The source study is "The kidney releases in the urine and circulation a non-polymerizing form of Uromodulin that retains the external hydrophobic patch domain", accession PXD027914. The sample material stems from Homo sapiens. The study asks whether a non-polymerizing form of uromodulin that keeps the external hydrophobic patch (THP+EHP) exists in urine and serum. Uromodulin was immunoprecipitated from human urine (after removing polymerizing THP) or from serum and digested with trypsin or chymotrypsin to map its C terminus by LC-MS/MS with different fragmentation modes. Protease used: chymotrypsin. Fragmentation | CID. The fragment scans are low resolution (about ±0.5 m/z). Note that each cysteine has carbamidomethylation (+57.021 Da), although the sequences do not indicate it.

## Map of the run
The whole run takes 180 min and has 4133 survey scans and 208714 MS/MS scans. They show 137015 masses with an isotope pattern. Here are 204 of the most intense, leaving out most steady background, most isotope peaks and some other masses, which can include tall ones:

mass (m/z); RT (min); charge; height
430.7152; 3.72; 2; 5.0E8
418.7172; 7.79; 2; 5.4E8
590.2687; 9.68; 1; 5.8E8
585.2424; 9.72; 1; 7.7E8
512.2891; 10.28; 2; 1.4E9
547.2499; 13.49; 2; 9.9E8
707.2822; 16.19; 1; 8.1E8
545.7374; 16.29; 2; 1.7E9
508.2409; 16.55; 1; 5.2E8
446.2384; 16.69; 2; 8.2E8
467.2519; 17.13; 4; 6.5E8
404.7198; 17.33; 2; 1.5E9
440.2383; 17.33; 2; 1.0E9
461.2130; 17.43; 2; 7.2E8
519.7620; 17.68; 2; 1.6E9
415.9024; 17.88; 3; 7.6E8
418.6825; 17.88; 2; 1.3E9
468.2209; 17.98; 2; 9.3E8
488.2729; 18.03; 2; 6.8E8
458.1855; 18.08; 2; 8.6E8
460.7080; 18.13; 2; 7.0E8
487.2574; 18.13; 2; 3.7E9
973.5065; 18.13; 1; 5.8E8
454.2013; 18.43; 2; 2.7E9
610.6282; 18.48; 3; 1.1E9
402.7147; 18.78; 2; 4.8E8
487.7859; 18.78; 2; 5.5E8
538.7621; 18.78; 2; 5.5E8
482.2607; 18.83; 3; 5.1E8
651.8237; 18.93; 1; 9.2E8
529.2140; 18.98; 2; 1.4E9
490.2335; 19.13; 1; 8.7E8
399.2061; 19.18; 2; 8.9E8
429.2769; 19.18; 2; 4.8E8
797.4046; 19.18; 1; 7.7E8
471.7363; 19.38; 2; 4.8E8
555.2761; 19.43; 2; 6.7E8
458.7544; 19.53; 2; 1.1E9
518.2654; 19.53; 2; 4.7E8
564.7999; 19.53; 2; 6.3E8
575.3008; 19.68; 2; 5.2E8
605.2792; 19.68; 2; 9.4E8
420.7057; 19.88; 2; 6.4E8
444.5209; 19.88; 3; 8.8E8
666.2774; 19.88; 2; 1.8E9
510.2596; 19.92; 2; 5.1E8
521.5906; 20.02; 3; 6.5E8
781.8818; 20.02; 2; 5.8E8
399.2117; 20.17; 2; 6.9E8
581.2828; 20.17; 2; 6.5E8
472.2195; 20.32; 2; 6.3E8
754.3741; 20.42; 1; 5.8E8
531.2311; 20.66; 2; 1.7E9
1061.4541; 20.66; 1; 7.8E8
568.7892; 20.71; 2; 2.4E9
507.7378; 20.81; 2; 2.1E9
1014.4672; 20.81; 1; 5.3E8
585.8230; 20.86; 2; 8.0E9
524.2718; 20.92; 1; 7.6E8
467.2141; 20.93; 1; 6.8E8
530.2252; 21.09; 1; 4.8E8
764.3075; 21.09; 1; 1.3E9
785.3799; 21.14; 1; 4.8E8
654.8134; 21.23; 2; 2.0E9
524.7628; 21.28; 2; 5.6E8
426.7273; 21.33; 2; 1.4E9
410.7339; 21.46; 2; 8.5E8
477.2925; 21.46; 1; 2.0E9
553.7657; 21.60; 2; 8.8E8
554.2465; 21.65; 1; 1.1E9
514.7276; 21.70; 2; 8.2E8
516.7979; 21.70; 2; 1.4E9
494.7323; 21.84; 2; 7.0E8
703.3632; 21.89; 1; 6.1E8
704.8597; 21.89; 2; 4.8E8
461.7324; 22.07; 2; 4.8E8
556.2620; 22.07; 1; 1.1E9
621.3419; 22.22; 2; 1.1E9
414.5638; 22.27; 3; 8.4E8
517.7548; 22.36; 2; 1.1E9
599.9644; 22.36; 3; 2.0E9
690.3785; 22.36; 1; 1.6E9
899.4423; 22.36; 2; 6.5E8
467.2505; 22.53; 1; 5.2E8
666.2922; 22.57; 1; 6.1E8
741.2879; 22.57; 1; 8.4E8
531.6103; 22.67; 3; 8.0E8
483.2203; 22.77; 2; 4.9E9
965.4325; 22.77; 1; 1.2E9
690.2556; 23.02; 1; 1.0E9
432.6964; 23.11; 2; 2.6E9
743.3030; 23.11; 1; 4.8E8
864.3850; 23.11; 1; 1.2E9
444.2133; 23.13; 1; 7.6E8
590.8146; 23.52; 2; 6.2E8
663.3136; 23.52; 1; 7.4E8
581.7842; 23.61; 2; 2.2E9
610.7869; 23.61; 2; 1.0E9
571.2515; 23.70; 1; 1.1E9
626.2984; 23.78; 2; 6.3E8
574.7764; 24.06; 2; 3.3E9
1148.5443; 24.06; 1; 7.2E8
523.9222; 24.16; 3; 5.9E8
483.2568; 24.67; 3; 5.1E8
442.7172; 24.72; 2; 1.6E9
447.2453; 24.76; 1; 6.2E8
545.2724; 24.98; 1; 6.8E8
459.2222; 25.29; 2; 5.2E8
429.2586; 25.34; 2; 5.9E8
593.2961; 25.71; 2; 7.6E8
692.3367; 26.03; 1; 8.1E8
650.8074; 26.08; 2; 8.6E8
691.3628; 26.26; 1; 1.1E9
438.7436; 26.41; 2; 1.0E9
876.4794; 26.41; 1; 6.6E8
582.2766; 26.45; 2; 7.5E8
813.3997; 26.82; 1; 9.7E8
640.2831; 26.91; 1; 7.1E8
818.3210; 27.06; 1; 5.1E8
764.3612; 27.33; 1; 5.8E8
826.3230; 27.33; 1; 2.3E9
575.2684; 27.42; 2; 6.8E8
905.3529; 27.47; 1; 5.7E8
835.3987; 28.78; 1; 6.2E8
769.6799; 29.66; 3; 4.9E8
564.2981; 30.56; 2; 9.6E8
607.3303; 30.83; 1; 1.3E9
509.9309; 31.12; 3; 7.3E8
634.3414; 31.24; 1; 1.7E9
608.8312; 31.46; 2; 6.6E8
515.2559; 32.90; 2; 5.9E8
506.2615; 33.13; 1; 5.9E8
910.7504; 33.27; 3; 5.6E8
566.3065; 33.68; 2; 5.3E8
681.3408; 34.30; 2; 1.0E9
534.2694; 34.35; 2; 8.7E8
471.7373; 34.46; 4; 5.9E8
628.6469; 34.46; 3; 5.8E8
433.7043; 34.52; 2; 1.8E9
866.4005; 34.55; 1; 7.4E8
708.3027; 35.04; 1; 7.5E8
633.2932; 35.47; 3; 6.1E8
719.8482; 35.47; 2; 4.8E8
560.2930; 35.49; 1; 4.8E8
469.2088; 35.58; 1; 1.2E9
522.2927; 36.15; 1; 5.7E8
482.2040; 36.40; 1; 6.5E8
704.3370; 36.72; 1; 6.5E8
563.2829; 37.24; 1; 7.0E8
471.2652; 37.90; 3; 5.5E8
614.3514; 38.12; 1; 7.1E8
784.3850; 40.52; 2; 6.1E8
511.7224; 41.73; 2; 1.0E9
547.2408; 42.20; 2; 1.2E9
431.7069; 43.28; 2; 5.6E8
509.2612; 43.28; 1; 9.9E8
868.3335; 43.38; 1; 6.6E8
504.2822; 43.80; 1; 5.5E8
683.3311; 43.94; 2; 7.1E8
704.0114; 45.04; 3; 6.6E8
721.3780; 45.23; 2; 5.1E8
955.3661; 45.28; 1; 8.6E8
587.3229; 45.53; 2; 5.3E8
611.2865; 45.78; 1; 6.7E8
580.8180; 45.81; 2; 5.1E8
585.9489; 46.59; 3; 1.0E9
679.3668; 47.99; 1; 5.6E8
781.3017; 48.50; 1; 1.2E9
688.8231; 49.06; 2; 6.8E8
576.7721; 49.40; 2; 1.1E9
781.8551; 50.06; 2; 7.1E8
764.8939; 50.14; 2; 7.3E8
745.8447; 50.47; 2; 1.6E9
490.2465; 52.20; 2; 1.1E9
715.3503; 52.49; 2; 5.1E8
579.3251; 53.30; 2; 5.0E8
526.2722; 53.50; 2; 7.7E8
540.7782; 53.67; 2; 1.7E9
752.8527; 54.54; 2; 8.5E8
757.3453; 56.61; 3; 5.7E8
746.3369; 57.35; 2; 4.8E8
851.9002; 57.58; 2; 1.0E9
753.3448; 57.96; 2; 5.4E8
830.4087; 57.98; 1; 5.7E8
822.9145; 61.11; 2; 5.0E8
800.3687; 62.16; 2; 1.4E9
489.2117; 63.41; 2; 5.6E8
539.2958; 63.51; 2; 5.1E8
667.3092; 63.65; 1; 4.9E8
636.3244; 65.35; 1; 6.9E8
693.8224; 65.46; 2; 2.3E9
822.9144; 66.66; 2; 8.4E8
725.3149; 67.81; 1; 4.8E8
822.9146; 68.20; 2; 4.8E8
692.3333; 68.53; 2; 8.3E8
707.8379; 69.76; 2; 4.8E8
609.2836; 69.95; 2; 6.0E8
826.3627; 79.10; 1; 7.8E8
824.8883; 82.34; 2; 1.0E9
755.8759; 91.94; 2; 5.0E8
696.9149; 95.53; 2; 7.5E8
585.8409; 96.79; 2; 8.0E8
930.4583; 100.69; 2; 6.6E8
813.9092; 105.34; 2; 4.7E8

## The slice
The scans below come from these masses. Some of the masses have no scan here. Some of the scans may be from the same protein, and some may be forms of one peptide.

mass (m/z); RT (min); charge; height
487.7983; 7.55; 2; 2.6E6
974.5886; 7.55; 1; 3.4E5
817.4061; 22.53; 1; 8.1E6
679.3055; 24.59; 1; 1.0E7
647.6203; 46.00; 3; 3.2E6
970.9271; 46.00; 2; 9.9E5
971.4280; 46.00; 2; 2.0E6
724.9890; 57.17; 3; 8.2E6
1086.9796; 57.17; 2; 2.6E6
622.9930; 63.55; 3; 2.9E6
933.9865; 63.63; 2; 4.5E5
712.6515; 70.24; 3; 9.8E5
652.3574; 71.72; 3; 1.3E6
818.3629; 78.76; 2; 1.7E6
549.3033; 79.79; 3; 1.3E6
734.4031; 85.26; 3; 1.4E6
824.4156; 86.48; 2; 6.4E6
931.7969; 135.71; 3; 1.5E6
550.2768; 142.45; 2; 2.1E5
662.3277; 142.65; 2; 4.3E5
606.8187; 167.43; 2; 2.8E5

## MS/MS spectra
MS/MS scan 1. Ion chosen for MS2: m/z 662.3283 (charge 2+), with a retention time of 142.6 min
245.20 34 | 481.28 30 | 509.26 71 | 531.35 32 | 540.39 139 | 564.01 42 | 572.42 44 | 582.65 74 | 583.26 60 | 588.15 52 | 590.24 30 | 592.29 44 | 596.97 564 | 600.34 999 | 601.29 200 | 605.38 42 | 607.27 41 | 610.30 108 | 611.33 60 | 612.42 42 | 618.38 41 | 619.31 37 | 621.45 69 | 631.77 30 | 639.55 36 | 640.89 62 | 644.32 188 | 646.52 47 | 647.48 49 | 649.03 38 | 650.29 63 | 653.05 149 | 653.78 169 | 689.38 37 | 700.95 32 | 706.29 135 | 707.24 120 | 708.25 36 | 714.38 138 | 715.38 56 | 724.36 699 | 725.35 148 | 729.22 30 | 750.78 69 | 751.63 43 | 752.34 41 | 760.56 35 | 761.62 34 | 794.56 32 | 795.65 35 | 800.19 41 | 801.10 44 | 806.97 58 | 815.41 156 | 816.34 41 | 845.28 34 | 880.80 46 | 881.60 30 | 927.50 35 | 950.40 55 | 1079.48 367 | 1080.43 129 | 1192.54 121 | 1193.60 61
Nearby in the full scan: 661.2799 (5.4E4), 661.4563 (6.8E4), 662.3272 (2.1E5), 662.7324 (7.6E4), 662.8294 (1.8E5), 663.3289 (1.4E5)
First choice: FFN[Deamidated]VTNPEEIL (0.90)
Ions assigned:
600.34	y5
724.36	b6
1079.48	b9
601.29	y5 isotope
815.41	y7
653.05	precursor-H2O^2+
725.35	b6 isotope
714.38	y6
706.29	b6-H2O
1080.43	b9 isotope
1192.54	b10
610.30	b5
509.26	b4
1193.60	b10 isotope
715.38	y6 isotope
950.40	b8
592.29	b5-H2O
816.34	y7 isotope
245.20	y2
481.28	a4

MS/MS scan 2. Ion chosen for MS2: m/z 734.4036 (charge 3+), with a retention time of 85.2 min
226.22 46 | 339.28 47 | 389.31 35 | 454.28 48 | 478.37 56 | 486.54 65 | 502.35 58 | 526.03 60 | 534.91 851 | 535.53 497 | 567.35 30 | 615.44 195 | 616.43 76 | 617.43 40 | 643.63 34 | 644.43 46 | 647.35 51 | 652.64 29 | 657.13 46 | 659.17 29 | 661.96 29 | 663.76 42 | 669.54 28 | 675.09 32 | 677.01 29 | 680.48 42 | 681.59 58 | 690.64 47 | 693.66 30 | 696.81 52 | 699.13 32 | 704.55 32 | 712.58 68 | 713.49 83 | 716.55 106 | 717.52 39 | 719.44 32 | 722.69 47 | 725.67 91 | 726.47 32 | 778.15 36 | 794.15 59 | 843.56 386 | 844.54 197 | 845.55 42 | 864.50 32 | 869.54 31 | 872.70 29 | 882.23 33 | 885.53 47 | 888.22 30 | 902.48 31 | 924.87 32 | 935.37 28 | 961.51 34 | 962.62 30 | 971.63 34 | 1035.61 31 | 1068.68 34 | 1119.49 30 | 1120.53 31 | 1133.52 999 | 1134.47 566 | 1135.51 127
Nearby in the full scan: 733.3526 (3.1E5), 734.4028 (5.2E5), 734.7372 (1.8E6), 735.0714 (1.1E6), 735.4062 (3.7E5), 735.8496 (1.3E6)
First choice: VFERDQSVGDPKIDLIRTL (0.99)
Ions assigned:
1133.52	b10
534.91	y9^2+
1134.47	b10 isotope
843.56	y7
844.54	y7 isotope
615.44	y5
713.49	y6-NH3
616.43	y5 isotope
502.35	y4
647.35	b5
778.15	y14^2+
389.31	y3
961.51	b8
971.63	y8
1068.68	y9
1035.61	b18^2+

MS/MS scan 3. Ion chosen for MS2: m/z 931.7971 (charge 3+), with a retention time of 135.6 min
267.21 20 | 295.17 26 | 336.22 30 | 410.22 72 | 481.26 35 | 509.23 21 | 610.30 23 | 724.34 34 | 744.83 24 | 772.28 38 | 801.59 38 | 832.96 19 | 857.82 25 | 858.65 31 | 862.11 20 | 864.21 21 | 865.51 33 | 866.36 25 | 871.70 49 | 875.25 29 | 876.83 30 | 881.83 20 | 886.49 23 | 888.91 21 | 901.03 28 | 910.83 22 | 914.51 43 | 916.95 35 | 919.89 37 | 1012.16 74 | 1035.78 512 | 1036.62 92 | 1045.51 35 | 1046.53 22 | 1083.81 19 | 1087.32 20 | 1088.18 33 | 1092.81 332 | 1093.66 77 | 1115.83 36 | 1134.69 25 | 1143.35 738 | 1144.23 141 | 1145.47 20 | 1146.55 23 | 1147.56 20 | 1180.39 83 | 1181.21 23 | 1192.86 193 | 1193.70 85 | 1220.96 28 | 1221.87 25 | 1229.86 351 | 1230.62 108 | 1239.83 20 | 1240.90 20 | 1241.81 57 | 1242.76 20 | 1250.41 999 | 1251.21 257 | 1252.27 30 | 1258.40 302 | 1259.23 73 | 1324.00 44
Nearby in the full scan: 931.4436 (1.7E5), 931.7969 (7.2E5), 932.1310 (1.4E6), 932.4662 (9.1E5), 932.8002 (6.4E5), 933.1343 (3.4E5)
Against scan 1, this peptide measures about 1469.73 Da heavier. Recurring here: scan 1's b4, b5 and b6.
First choice: FFN[Deamidated]VTNPEEILRGETPRVEEVGPY (0.98)
Ions assigned:
1250.41	y22^2+
1143.35	y20^2+
1035.78	y18^2+
1229.86	b21^2+
1092.81	y19^2+
1258.40	b22^2+
1192.86	y21^2+
1180.39	b20^2+
410.22	b3
801.59	y14^2+
1115.83	b19^2+
1045.51	y9
724.34	b6
336.22	y3
295.17	b2
744.83	y13^2+
1146.55	y10
610.30	b5
1046.53	y9 isotope
509.23	b4
267.21	a2
1147.56	y10 isotope

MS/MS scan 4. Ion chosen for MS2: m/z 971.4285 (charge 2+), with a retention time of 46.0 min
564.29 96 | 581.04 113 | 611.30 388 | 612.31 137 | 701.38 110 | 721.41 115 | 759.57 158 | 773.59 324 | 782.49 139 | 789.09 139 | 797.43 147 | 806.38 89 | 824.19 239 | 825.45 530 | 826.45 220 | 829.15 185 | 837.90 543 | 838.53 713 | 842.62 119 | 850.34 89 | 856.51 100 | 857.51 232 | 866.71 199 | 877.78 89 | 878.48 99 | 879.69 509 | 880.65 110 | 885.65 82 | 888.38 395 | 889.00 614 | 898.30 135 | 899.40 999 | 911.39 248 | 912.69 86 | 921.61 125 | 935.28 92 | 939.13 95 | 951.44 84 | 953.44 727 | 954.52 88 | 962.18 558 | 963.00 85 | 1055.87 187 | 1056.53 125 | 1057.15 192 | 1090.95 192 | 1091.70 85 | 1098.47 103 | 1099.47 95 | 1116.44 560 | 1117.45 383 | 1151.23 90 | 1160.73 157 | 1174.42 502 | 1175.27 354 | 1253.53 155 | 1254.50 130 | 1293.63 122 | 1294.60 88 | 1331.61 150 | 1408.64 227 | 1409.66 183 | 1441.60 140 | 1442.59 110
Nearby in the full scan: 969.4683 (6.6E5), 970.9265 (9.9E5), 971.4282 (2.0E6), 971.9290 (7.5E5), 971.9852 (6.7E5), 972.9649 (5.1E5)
First choice: VSAIEGMHPNQEDHETF selected as M+1 (0.99)
Ions assigned:
1116.44	y9
962.18	precursor-H2O^2+
837.90	b15^2+
825.45	b8
888.38	b16^2+ or y7-NH3
1117.45	y9 isotope
773.59	b14^2+
1408.64	b13
826.45	b8 isotope
1409.66	b13 isotope
1253.53	y10
1441.60	y12
1254.50	y10 isotope
921.61	y16^2+
1293.63	b12
842.62	y14^2+
721.41	y12^2+
1442.59	y12 isotope
1098.47	y9-H2O
1294.60	b12 isotope

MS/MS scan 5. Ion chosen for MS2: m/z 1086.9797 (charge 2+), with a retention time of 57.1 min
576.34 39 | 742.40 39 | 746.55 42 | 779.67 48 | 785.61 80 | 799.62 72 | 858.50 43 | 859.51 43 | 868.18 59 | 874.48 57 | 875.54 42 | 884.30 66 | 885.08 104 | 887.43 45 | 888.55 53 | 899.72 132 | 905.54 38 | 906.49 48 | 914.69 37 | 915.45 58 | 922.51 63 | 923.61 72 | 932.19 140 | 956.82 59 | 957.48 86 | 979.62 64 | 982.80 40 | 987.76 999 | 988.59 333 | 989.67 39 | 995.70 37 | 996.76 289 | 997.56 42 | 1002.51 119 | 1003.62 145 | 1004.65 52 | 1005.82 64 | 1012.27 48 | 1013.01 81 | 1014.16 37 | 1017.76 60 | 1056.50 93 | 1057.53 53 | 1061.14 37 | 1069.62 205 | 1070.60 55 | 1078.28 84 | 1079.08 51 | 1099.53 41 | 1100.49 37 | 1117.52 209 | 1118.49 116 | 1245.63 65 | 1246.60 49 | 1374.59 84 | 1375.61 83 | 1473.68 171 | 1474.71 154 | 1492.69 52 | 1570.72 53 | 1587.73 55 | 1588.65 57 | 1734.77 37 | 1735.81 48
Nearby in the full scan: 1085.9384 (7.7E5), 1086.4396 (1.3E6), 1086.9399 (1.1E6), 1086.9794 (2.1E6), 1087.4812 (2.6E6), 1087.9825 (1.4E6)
First choice: MEDLDRNKDQEVNFQEY (0.99)
Ions assigned:
987.76	b16-H2O^2+
996.76	b16^2+
1117.52	b9
1473.68	b12
1474.71	b12 isotope
932.19	b15^2+
899.72	y14^2+
1002.51	b8
1118.49	b9 isotope
1056.50	y8
1078.28	precursor-H2O^2+
1374.59	b11
1375.61	b11 isotope
785.61	y12^2+ or b13-H2O^2+
1245.63	b10
874.48	b7
1588.65	b13 isotope
1587.73	b13
1057.53	y8 isotope
1570.72	b13-NH3
1246.60	b10 isotope
1735.81	b14 isotope
1099.53	b9-H2O
742.40	b6-H2O
576.34	a5
1734.77	b14

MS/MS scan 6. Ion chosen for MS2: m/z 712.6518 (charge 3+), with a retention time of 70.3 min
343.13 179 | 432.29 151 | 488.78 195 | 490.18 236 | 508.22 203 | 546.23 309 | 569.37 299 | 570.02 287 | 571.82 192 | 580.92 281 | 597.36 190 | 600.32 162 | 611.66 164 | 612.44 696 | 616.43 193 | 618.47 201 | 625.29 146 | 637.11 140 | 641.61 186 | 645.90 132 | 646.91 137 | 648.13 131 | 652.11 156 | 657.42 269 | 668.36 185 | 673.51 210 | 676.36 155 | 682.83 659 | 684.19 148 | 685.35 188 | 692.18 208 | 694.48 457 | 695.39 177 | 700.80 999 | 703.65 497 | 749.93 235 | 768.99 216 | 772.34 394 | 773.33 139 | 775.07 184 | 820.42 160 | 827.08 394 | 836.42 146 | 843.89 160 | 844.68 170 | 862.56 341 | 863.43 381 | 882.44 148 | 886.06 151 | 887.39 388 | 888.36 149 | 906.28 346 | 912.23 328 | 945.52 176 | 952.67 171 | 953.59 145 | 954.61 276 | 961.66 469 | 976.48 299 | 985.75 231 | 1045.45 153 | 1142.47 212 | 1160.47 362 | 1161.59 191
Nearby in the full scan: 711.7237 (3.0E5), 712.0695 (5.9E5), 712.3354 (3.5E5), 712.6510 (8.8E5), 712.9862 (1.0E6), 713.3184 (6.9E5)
First choice: ITDKCNMIN[Deamidated]GTDGDSFHPL (0.99)
Ions assigned:
682.83	b12^2+
961.66	y17^2+
772.34	y7
887.39	y8
863.43	b7
1160.47	y11
546.23	b9^2+
976.48	b8
580.92	y11^2+
954.61	b17^2+
768.99	b14^2+
488.78	b8^2+
616.43	b11-H2O^2+
1161.59	y11 isotope
945.52	b17-H2O^2+
600.32	y5
1045.45	y10
886.06	b16^2+
432.29	b7^2+
888.36	y8 isotope
625.29	b11^2+
773.33	y7 isotope

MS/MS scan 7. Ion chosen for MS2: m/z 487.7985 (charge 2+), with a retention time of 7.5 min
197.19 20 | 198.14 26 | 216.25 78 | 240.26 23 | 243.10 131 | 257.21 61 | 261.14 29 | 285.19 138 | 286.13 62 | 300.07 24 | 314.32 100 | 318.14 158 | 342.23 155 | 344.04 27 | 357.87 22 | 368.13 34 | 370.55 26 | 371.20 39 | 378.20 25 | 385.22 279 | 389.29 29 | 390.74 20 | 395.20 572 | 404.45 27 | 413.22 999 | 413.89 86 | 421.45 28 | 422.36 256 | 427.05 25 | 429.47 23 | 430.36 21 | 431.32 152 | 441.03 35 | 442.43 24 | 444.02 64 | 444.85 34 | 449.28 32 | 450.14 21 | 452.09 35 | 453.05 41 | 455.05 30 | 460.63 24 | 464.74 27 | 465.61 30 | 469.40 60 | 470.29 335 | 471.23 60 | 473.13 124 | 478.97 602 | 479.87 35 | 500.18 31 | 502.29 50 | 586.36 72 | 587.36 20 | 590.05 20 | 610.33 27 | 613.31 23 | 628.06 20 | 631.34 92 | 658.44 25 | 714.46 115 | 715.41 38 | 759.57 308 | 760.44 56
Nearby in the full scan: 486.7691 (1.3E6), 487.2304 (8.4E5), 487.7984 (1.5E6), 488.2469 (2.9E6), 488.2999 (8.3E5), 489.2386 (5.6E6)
First choice: SKKELKEL (0.99)
Ions assigned:
478.97	precursor-H2O^2+
759.57	y6
422.36	b7^2+
243.10	y2-H2O
473.13	b4
714.46	b6
631.34	y5
216.25	b2
586.36	b5
760.44	y6 isotope
502.29	y4
715.41	b6 isotope
389.29	y3
261.14	y2
198.14	b2-H2O
613.31	y5-H2O
587.36	b5 isotope

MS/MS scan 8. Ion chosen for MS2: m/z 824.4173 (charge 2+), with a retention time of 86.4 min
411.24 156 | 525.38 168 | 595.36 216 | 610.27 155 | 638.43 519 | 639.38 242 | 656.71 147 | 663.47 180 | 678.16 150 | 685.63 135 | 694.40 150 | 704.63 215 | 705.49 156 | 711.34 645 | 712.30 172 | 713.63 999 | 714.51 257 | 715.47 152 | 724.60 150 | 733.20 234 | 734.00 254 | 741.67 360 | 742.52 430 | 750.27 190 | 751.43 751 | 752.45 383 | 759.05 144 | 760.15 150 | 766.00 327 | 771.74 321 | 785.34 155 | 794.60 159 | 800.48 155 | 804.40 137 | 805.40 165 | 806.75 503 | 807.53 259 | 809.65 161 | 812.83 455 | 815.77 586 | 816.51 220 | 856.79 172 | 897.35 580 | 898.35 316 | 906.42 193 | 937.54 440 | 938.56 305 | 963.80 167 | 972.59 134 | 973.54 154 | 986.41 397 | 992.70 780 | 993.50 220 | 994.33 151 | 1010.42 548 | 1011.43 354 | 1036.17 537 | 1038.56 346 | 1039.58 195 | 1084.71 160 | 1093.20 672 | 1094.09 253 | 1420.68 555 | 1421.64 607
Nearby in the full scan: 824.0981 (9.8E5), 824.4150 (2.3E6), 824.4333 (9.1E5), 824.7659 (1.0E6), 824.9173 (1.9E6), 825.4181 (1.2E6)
First choice: KVPAEILAN[Deamidated]TSDNAGF (0.98)
Ions assigned:
751.43	b7
711.34	y7
1421.64	y14 isotope
815.77	precursor-H2O^2+
897.35	y9
1420.68	y14
1010.42	y10
638.43	b6
937.54	b9
752.45	b7 isotope
1011.43	y10 isotope
1038.56	b10
898.35	y9 isotope
938.56	b9 isotope
639.38	b6 isotope
1039.58	b10 isotope
712.30	y7 isotope
525.38	b5
805.40	b8-NH3
610.27	y6
804.40	b8-H2O

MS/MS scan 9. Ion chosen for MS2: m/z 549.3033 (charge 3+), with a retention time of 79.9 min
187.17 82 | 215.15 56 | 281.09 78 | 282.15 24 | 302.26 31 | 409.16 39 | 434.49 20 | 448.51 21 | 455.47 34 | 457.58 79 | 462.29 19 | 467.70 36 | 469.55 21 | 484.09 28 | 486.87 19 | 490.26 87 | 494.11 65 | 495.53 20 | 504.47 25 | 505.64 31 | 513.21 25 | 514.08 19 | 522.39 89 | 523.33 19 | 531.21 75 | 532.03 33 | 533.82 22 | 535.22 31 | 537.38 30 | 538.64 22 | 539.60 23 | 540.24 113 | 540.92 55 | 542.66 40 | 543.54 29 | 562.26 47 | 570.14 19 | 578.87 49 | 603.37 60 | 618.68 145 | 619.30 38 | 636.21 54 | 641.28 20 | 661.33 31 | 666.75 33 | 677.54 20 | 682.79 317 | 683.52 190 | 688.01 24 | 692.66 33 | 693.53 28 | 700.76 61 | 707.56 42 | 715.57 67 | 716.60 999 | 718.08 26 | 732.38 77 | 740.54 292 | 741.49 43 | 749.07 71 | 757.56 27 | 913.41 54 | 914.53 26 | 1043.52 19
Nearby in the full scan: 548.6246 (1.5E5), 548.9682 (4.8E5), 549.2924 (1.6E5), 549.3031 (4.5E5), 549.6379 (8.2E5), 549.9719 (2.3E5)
First choice: TIGSKLQDAEIARLM (0.99)
Ions assigned:
716.60	y13^2+
683.52	b13-H2O^2+
522.39	b10^2+
490.26	y4
187.17	a2
732.38	y6
749.07	b14^2+
603.37	y5
215.15	b2
578.87	b11^2+
688.01	y12^2+
1043.52	b10

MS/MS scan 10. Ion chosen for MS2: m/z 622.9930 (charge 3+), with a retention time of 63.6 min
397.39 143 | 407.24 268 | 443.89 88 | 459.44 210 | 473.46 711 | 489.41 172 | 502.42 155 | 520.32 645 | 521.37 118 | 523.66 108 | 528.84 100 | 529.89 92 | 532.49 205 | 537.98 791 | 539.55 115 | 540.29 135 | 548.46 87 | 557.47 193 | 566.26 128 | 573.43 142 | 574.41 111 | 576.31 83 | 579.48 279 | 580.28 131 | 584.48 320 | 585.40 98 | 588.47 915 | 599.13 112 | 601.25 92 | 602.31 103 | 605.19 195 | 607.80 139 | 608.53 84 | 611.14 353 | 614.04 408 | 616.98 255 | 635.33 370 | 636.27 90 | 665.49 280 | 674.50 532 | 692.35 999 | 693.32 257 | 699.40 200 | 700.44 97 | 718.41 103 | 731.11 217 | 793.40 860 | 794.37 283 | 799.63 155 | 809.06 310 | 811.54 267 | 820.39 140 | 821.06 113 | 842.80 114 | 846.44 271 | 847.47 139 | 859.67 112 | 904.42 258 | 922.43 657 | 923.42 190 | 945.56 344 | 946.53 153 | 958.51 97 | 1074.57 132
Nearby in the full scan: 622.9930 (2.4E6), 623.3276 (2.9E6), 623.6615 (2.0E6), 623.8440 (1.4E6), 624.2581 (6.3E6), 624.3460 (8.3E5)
First choice: VKKLDDFVETGDIRTM (0.99)
Ions assigned:
692.35	y6
588.47	b10^2+
793.40	y7
537.98	b9^2+
473.46	b8^2+
922.43	y8
520.32	y4
674.50	b12^2+
635.33	y5
945.56	b8
584.48	b5
809.06	b14^2+
794.37	y7 isotope
846.44	b7
407.24	y3
693.32	y6 isotope
731.11	b13^2+
699.40	b6
923.42	y8 isotope
946.53	b8 isotope
397.39	y7^2+
820.39	y14^2+
847.47	b7 isotope
1074.57	b9
521.37	y4 isotope
859.67	b15^2+
585.40	b5 isotope
700.44	b6 isotope
636.27	y5 isotope

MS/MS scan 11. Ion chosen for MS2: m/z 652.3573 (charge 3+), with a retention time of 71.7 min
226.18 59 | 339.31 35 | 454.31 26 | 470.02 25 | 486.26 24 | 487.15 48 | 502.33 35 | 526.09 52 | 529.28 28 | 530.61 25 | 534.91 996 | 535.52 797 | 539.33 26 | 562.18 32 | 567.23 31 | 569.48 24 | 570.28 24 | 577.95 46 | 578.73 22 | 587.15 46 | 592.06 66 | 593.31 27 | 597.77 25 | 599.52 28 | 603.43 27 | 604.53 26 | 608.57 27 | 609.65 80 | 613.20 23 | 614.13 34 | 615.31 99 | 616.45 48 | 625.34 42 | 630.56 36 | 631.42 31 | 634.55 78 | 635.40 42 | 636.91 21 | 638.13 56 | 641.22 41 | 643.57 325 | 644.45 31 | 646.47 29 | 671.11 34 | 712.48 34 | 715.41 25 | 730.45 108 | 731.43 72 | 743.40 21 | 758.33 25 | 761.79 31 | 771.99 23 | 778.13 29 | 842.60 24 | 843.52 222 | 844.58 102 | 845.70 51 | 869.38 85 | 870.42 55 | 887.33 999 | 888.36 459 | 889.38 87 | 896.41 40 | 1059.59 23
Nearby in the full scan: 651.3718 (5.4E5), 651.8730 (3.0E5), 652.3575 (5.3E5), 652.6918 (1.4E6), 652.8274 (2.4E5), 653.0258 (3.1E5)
Compared with scan 2, this peptide measures about 246.14 Da lighter. The peaks in common include scan 2's y4, y5, y7, y9^2+ and y14^2+. Shifted by that mass: scan 2's b8 to 715.41 (b6 here), b10 to 887.33 (b8 here).
First choice: ERDQSVGDPKIDLIRTL (0.99)
Ions assigned:
887.33	b8
534.91	y9^2+
888.36	b8 isotope
843.52	y7
730.45	y6
844.58	y7 isotope
615.31	y5
869.38	b8-H2O
609.65	y16^3+
870.42	b8-H2O isotope
616.45	y5 isotope
502.33	y4
778.13	y14^2+
529.28	b4
715.41	b6

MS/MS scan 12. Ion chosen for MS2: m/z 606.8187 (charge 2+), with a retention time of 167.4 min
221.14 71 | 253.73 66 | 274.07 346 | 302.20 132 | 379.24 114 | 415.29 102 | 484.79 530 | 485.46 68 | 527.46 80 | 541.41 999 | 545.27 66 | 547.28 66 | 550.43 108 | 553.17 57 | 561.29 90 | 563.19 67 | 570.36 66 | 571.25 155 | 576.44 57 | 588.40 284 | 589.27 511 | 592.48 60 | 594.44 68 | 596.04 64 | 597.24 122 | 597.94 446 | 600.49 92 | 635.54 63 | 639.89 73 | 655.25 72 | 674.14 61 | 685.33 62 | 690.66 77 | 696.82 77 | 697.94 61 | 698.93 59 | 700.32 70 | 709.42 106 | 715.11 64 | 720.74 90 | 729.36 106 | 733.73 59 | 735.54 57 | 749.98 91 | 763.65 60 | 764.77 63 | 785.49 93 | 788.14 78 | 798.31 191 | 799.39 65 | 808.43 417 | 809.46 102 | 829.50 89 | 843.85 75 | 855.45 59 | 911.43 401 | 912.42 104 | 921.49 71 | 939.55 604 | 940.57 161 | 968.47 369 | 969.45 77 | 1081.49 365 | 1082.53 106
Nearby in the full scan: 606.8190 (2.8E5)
First choice: [Acetyl]-ACPLDQAIGLL (0.99)
Ions assigned:
939.55	y9
597.94	precursor-H2O^2+
911.43	b8
968.47	b9
1081.49	b10
274.07	b2
798.31	b7
940.57	y9 isotope
571.25	a5
302.20	y3
729.36	y7
912.42	b8 isotope
415.29	y4
969.45	b9 isotope
921.49	y9-H2O
799.39	b7 isotope

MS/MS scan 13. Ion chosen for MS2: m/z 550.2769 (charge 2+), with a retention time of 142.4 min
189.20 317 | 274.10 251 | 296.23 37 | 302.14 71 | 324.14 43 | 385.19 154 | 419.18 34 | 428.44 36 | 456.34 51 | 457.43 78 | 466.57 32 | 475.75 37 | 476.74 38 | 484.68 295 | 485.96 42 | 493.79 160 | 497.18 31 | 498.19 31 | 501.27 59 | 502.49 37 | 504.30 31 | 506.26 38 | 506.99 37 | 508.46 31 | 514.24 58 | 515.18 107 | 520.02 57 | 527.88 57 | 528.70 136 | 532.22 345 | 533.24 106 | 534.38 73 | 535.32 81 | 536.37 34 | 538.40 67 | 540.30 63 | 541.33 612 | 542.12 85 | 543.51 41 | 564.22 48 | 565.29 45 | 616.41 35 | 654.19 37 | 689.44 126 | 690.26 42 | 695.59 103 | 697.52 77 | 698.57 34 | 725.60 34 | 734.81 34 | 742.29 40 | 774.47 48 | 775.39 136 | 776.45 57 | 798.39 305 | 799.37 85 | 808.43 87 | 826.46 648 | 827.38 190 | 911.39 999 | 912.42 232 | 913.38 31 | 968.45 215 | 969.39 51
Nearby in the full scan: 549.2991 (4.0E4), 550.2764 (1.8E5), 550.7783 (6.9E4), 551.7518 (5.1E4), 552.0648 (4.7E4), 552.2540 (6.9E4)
Relative to scan 12, the neutral mass is about 113.08 Da lighter. Shared peaks include scan 12's b2, b7, b8 and b9. Shifted by that mass: scan 12's y3 to 189.20 (y2 here), y4 to 302.14 (y3 here), y7 to 616.41 (y6 here), y9 to 826.46 (y8 here).
First choice: [Acetyl]-ACPLDQAIGL (0.95)
Ions assigned:
911.39	b8
826.46	y8
541.33	precursor-H2O^2+
189.20	y2
798.39	b7
274.10	b2
912.42	b8 isotope
968.45	b9
827.38	y8 isotope
808.43	y8-H2O
799.37	b7 isotope
302.14	y3
501.27	y5
616.41	y6

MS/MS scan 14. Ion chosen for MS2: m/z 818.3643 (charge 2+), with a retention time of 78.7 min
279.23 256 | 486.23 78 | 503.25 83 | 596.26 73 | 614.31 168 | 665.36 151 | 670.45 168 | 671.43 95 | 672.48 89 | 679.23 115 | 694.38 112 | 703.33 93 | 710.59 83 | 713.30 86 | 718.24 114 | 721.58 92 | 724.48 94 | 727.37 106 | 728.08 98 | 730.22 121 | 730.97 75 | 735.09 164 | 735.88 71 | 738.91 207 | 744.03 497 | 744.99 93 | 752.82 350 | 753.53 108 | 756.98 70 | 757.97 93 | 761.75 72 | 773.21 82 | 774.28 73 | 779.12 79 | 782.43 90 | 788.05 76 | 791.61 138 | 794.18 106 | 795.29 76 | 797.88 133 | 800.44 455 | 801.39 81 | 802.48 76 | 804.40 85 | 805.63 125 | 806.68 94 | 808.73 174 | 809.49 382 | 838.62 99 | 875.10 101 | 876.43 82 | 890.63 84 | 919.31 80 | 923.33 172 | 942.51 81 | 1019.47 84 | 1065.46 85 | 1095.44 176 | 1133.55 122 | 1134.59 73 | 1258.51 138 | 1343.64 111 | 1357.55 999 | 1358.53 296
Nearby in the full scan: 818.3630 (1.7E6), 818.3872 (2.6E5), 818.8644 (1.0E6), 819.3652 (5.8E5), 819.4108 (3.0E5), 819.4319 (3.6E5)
First choice: YEKN[Deamidated]GTNDGDYVFL (0.90)
Ions assigned:
1357.55	b12
744.03	b13-H2O^2+
809.49	precursor-H2O^2+
752.82	b13^2+
1358.53	b12 isotope
279.23	y2
1095.44	b10
923.33	b8
1258.51	b11
694.38	b6
1343.64	y12
713.30	y6
942.51	y8

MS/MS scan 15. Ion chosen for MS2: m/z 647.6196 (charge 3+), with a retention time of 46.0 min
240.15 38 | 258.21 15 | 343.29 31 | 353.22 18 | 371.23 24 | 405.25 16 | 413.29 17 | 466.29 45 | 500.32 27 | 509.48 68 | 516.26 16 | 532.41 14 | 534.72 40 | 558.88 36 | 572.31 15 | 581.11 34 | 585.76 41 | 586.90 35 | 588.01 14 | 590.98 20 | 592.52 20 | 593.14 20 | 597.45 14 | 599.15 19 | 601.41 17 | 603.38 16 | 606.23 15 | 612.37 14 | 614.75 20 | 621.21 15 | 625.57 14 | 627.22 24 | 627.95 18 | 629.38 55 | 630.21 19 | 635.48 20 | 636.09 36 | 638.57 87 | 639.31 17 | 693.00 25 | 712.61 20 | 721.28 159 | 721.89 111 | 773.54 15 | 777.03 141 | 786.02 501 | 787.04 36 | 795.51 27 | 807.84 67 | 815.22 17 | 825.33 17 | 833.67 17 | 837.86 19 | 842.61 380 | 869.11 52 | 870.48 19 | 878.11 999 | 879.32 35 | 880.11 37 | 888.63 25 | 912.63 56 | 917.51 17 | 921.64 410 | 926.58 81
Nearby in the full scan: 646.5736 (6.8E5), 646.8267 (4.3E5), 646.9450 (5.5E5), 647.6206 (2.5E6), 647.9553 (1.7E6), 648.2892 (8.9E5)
First choice: VSAIEGMHPNQEDHETF (0.99)
Ions assigned:
878.11	y15^2+
786.02	y13^2+
921.64	y16^2+
842.61	y14^2+
721.28	y12^2+
777.03	y13-H2O^2+ or y6
638.57	b12-H2O^2+
240.15	b3-H2O
500.32	b5
693.00	y11^2+
888.63	b16^2+
371.23	b4
627.22	y10^2+

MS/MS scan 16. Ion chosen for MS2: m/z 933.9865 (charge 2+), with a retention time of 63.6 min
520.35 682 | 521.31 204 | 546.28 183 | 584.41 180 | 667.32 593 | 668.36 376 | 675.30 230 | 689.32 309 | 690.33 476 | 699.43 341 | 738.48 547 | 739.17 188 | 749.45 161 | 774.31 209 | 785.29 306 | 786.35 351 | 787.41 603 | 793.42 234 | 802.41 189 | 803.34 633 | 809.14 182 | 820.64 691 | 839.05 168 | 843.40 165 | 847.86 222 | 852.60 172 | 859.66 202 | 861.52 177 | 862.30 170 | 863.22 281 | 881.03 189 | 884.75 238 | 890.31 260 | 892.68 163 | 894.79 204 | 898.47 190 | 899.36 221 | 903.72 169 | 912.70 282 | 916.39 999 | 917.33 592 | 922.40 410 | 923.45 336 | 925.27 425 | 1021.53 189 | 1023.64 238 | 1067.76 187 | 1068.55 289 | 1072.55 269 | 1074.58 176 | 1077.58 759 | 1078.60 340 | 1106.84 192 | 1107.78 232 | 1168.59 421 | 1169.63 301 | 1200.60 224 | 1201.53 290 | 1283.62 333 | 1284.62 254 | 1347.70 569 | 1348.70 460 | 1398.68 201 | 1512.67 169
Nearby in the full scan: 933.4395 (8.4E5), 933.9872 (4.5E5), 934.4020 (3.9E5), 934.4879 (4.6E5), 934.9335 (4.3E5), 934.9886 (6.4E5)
Same neutral mass as scan 10, in a different charge state and at about the same time. Shared peaks include that scan's b6, b9, b14^2+, b15^2+, y4, y7, y8 and y14^2+.
First choice: VKKLDDFVETGDIRTM (0.99)
Ions assigned:
820.64	y14^2+
520.35	y4
1347.70	b12
1348.70	b12 isotope
925.27	precursor-H2O^2+
1168.59	y10
922.40	y8
699.43	b6
1283.62	y11
1169.63	y10 isotope
1284.62	y11 isotope
884.75	y15^2+
793.42	y7
675.30	y6-NH3
521.31	y4 isotope
859.66	b15^2+
1398.68	y12
1021.53	y9
809.14	b14^2+
584.41	b5
1074.58	b9

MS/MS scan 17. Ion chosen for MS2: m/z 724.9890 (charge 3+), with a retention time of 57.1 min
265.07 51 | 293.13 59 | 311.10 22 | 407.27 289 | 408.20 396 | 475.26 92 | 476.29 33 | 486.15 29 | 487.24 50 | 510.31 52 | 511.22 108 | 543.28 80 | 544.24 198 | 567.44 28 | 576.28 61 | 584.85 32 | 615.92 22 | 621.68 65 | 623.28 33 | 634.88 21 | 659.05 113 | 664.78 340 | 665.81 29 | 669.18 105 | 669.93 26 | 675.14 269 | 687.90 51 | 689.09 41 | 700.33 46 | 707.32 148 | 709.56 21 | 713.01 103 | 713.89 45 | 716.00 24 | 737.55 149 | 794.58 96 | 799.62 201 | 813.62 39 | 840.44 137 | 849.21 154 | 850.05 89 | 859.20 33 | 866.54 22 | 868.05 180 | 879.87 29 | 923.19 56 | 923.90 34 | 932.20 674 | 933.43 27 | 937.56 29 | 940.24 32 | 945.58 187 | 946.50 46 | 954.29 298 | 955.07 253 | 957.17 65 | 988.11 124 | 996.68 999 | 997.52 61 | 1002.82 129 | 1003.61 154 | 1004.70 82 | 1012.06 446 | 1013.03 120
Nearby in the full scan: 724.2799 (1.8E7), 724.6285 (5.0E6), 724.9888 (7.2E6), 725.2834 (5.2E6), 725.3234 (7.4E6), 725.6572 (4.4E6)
First choice: MEDLDRNKDQEVNFQEY (0.99)
Ions assigned:
996.68	b16^2+
932.20	b15^2+
664.78	b16^3+
868.05	b14^2+
737.55	b12^2+
707.32	y11^2+
794.58	b13^2+
957.17	y15^2+
293.13	y2-H2O
687.90	b11^2+
700.33	y5
623.28	b10^2+
311.10	y2

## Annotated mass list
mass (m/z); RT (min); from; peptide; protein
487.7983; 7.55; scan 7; SKKELKEL; S100A6 (or a close relative)
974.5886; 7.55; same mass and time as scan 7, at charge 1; SKKELKEL; S100A6 (or a close relative)
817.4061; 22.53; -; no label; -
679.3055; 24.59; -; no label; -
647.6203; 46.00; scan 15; VSAIEGMHPNQEDHETF; SCARB2
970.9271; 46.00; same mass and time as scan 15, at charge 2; VSAIEGMHPNQEDHETF; SCARB2
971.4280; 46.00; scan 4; VSAIEGMHPNQEDHETF selected as M+1; SCARB2
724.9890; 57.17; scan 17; MEDLDRNKDQEVNFQEY; S100A6
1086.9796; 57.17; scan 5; MEDLDRNKDQEVNFQEY; S100A6
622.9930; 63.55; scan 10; VKKLDDFVETGDIRTM; SCARB2
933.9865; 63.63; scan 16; VKKLDDFVETGDIRTM; SCARB2
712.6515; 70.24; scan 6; ITDKCNMIN[Deamidated]GTDGDSFHPL; SCARB2
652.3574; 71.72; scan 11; ERDQSVGDPKIDLIRTL; SCARB2
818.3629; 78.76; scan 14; YEKN[Deamidated]GTNDGDYVFL; SCARB2
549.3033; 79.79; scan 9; TIGSKLQDAEIARLM; S100A6
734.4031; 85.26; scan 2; VFERDQSVGDPKIDLIRTL; SCARB2
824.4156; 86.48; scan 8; KVPAEILAN[Deamidated]TSDNAGF; SCARB2
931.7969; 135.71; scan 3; FFN[Deamidated]VTNPEEILRGETPRVEEVGPY; SCARB2
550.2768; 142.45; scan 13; [Acetyl]-ACPLDQAIGL; S100A6
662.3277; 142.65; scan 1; FFN[Deamidated]VTNPEEIL; SCARB2
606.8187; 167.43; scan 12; [Acetyl]-ACPLDQAIGLL; S100A6

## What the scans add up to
- Scans 1, 2, 3, 4, 6, 8, 10, 11, 14, 15 and 16: 9 peptides of Lysosome membrane protein 2 (SCARB2, Q14108). These scans cover residues 66-89, 118-136, 203-216, 241-259, 296-311, 350-366 and 389-404 of its 478 residues.
- Scans 5, 7, 9, 12, 13 and 17: 5 peptides of Protein S100-A6 (S100A6, P06703). These scans cover residues 2-12, 30-37 and 43-73 of its 90 residues. 1 of the peptides could also come from a close relative.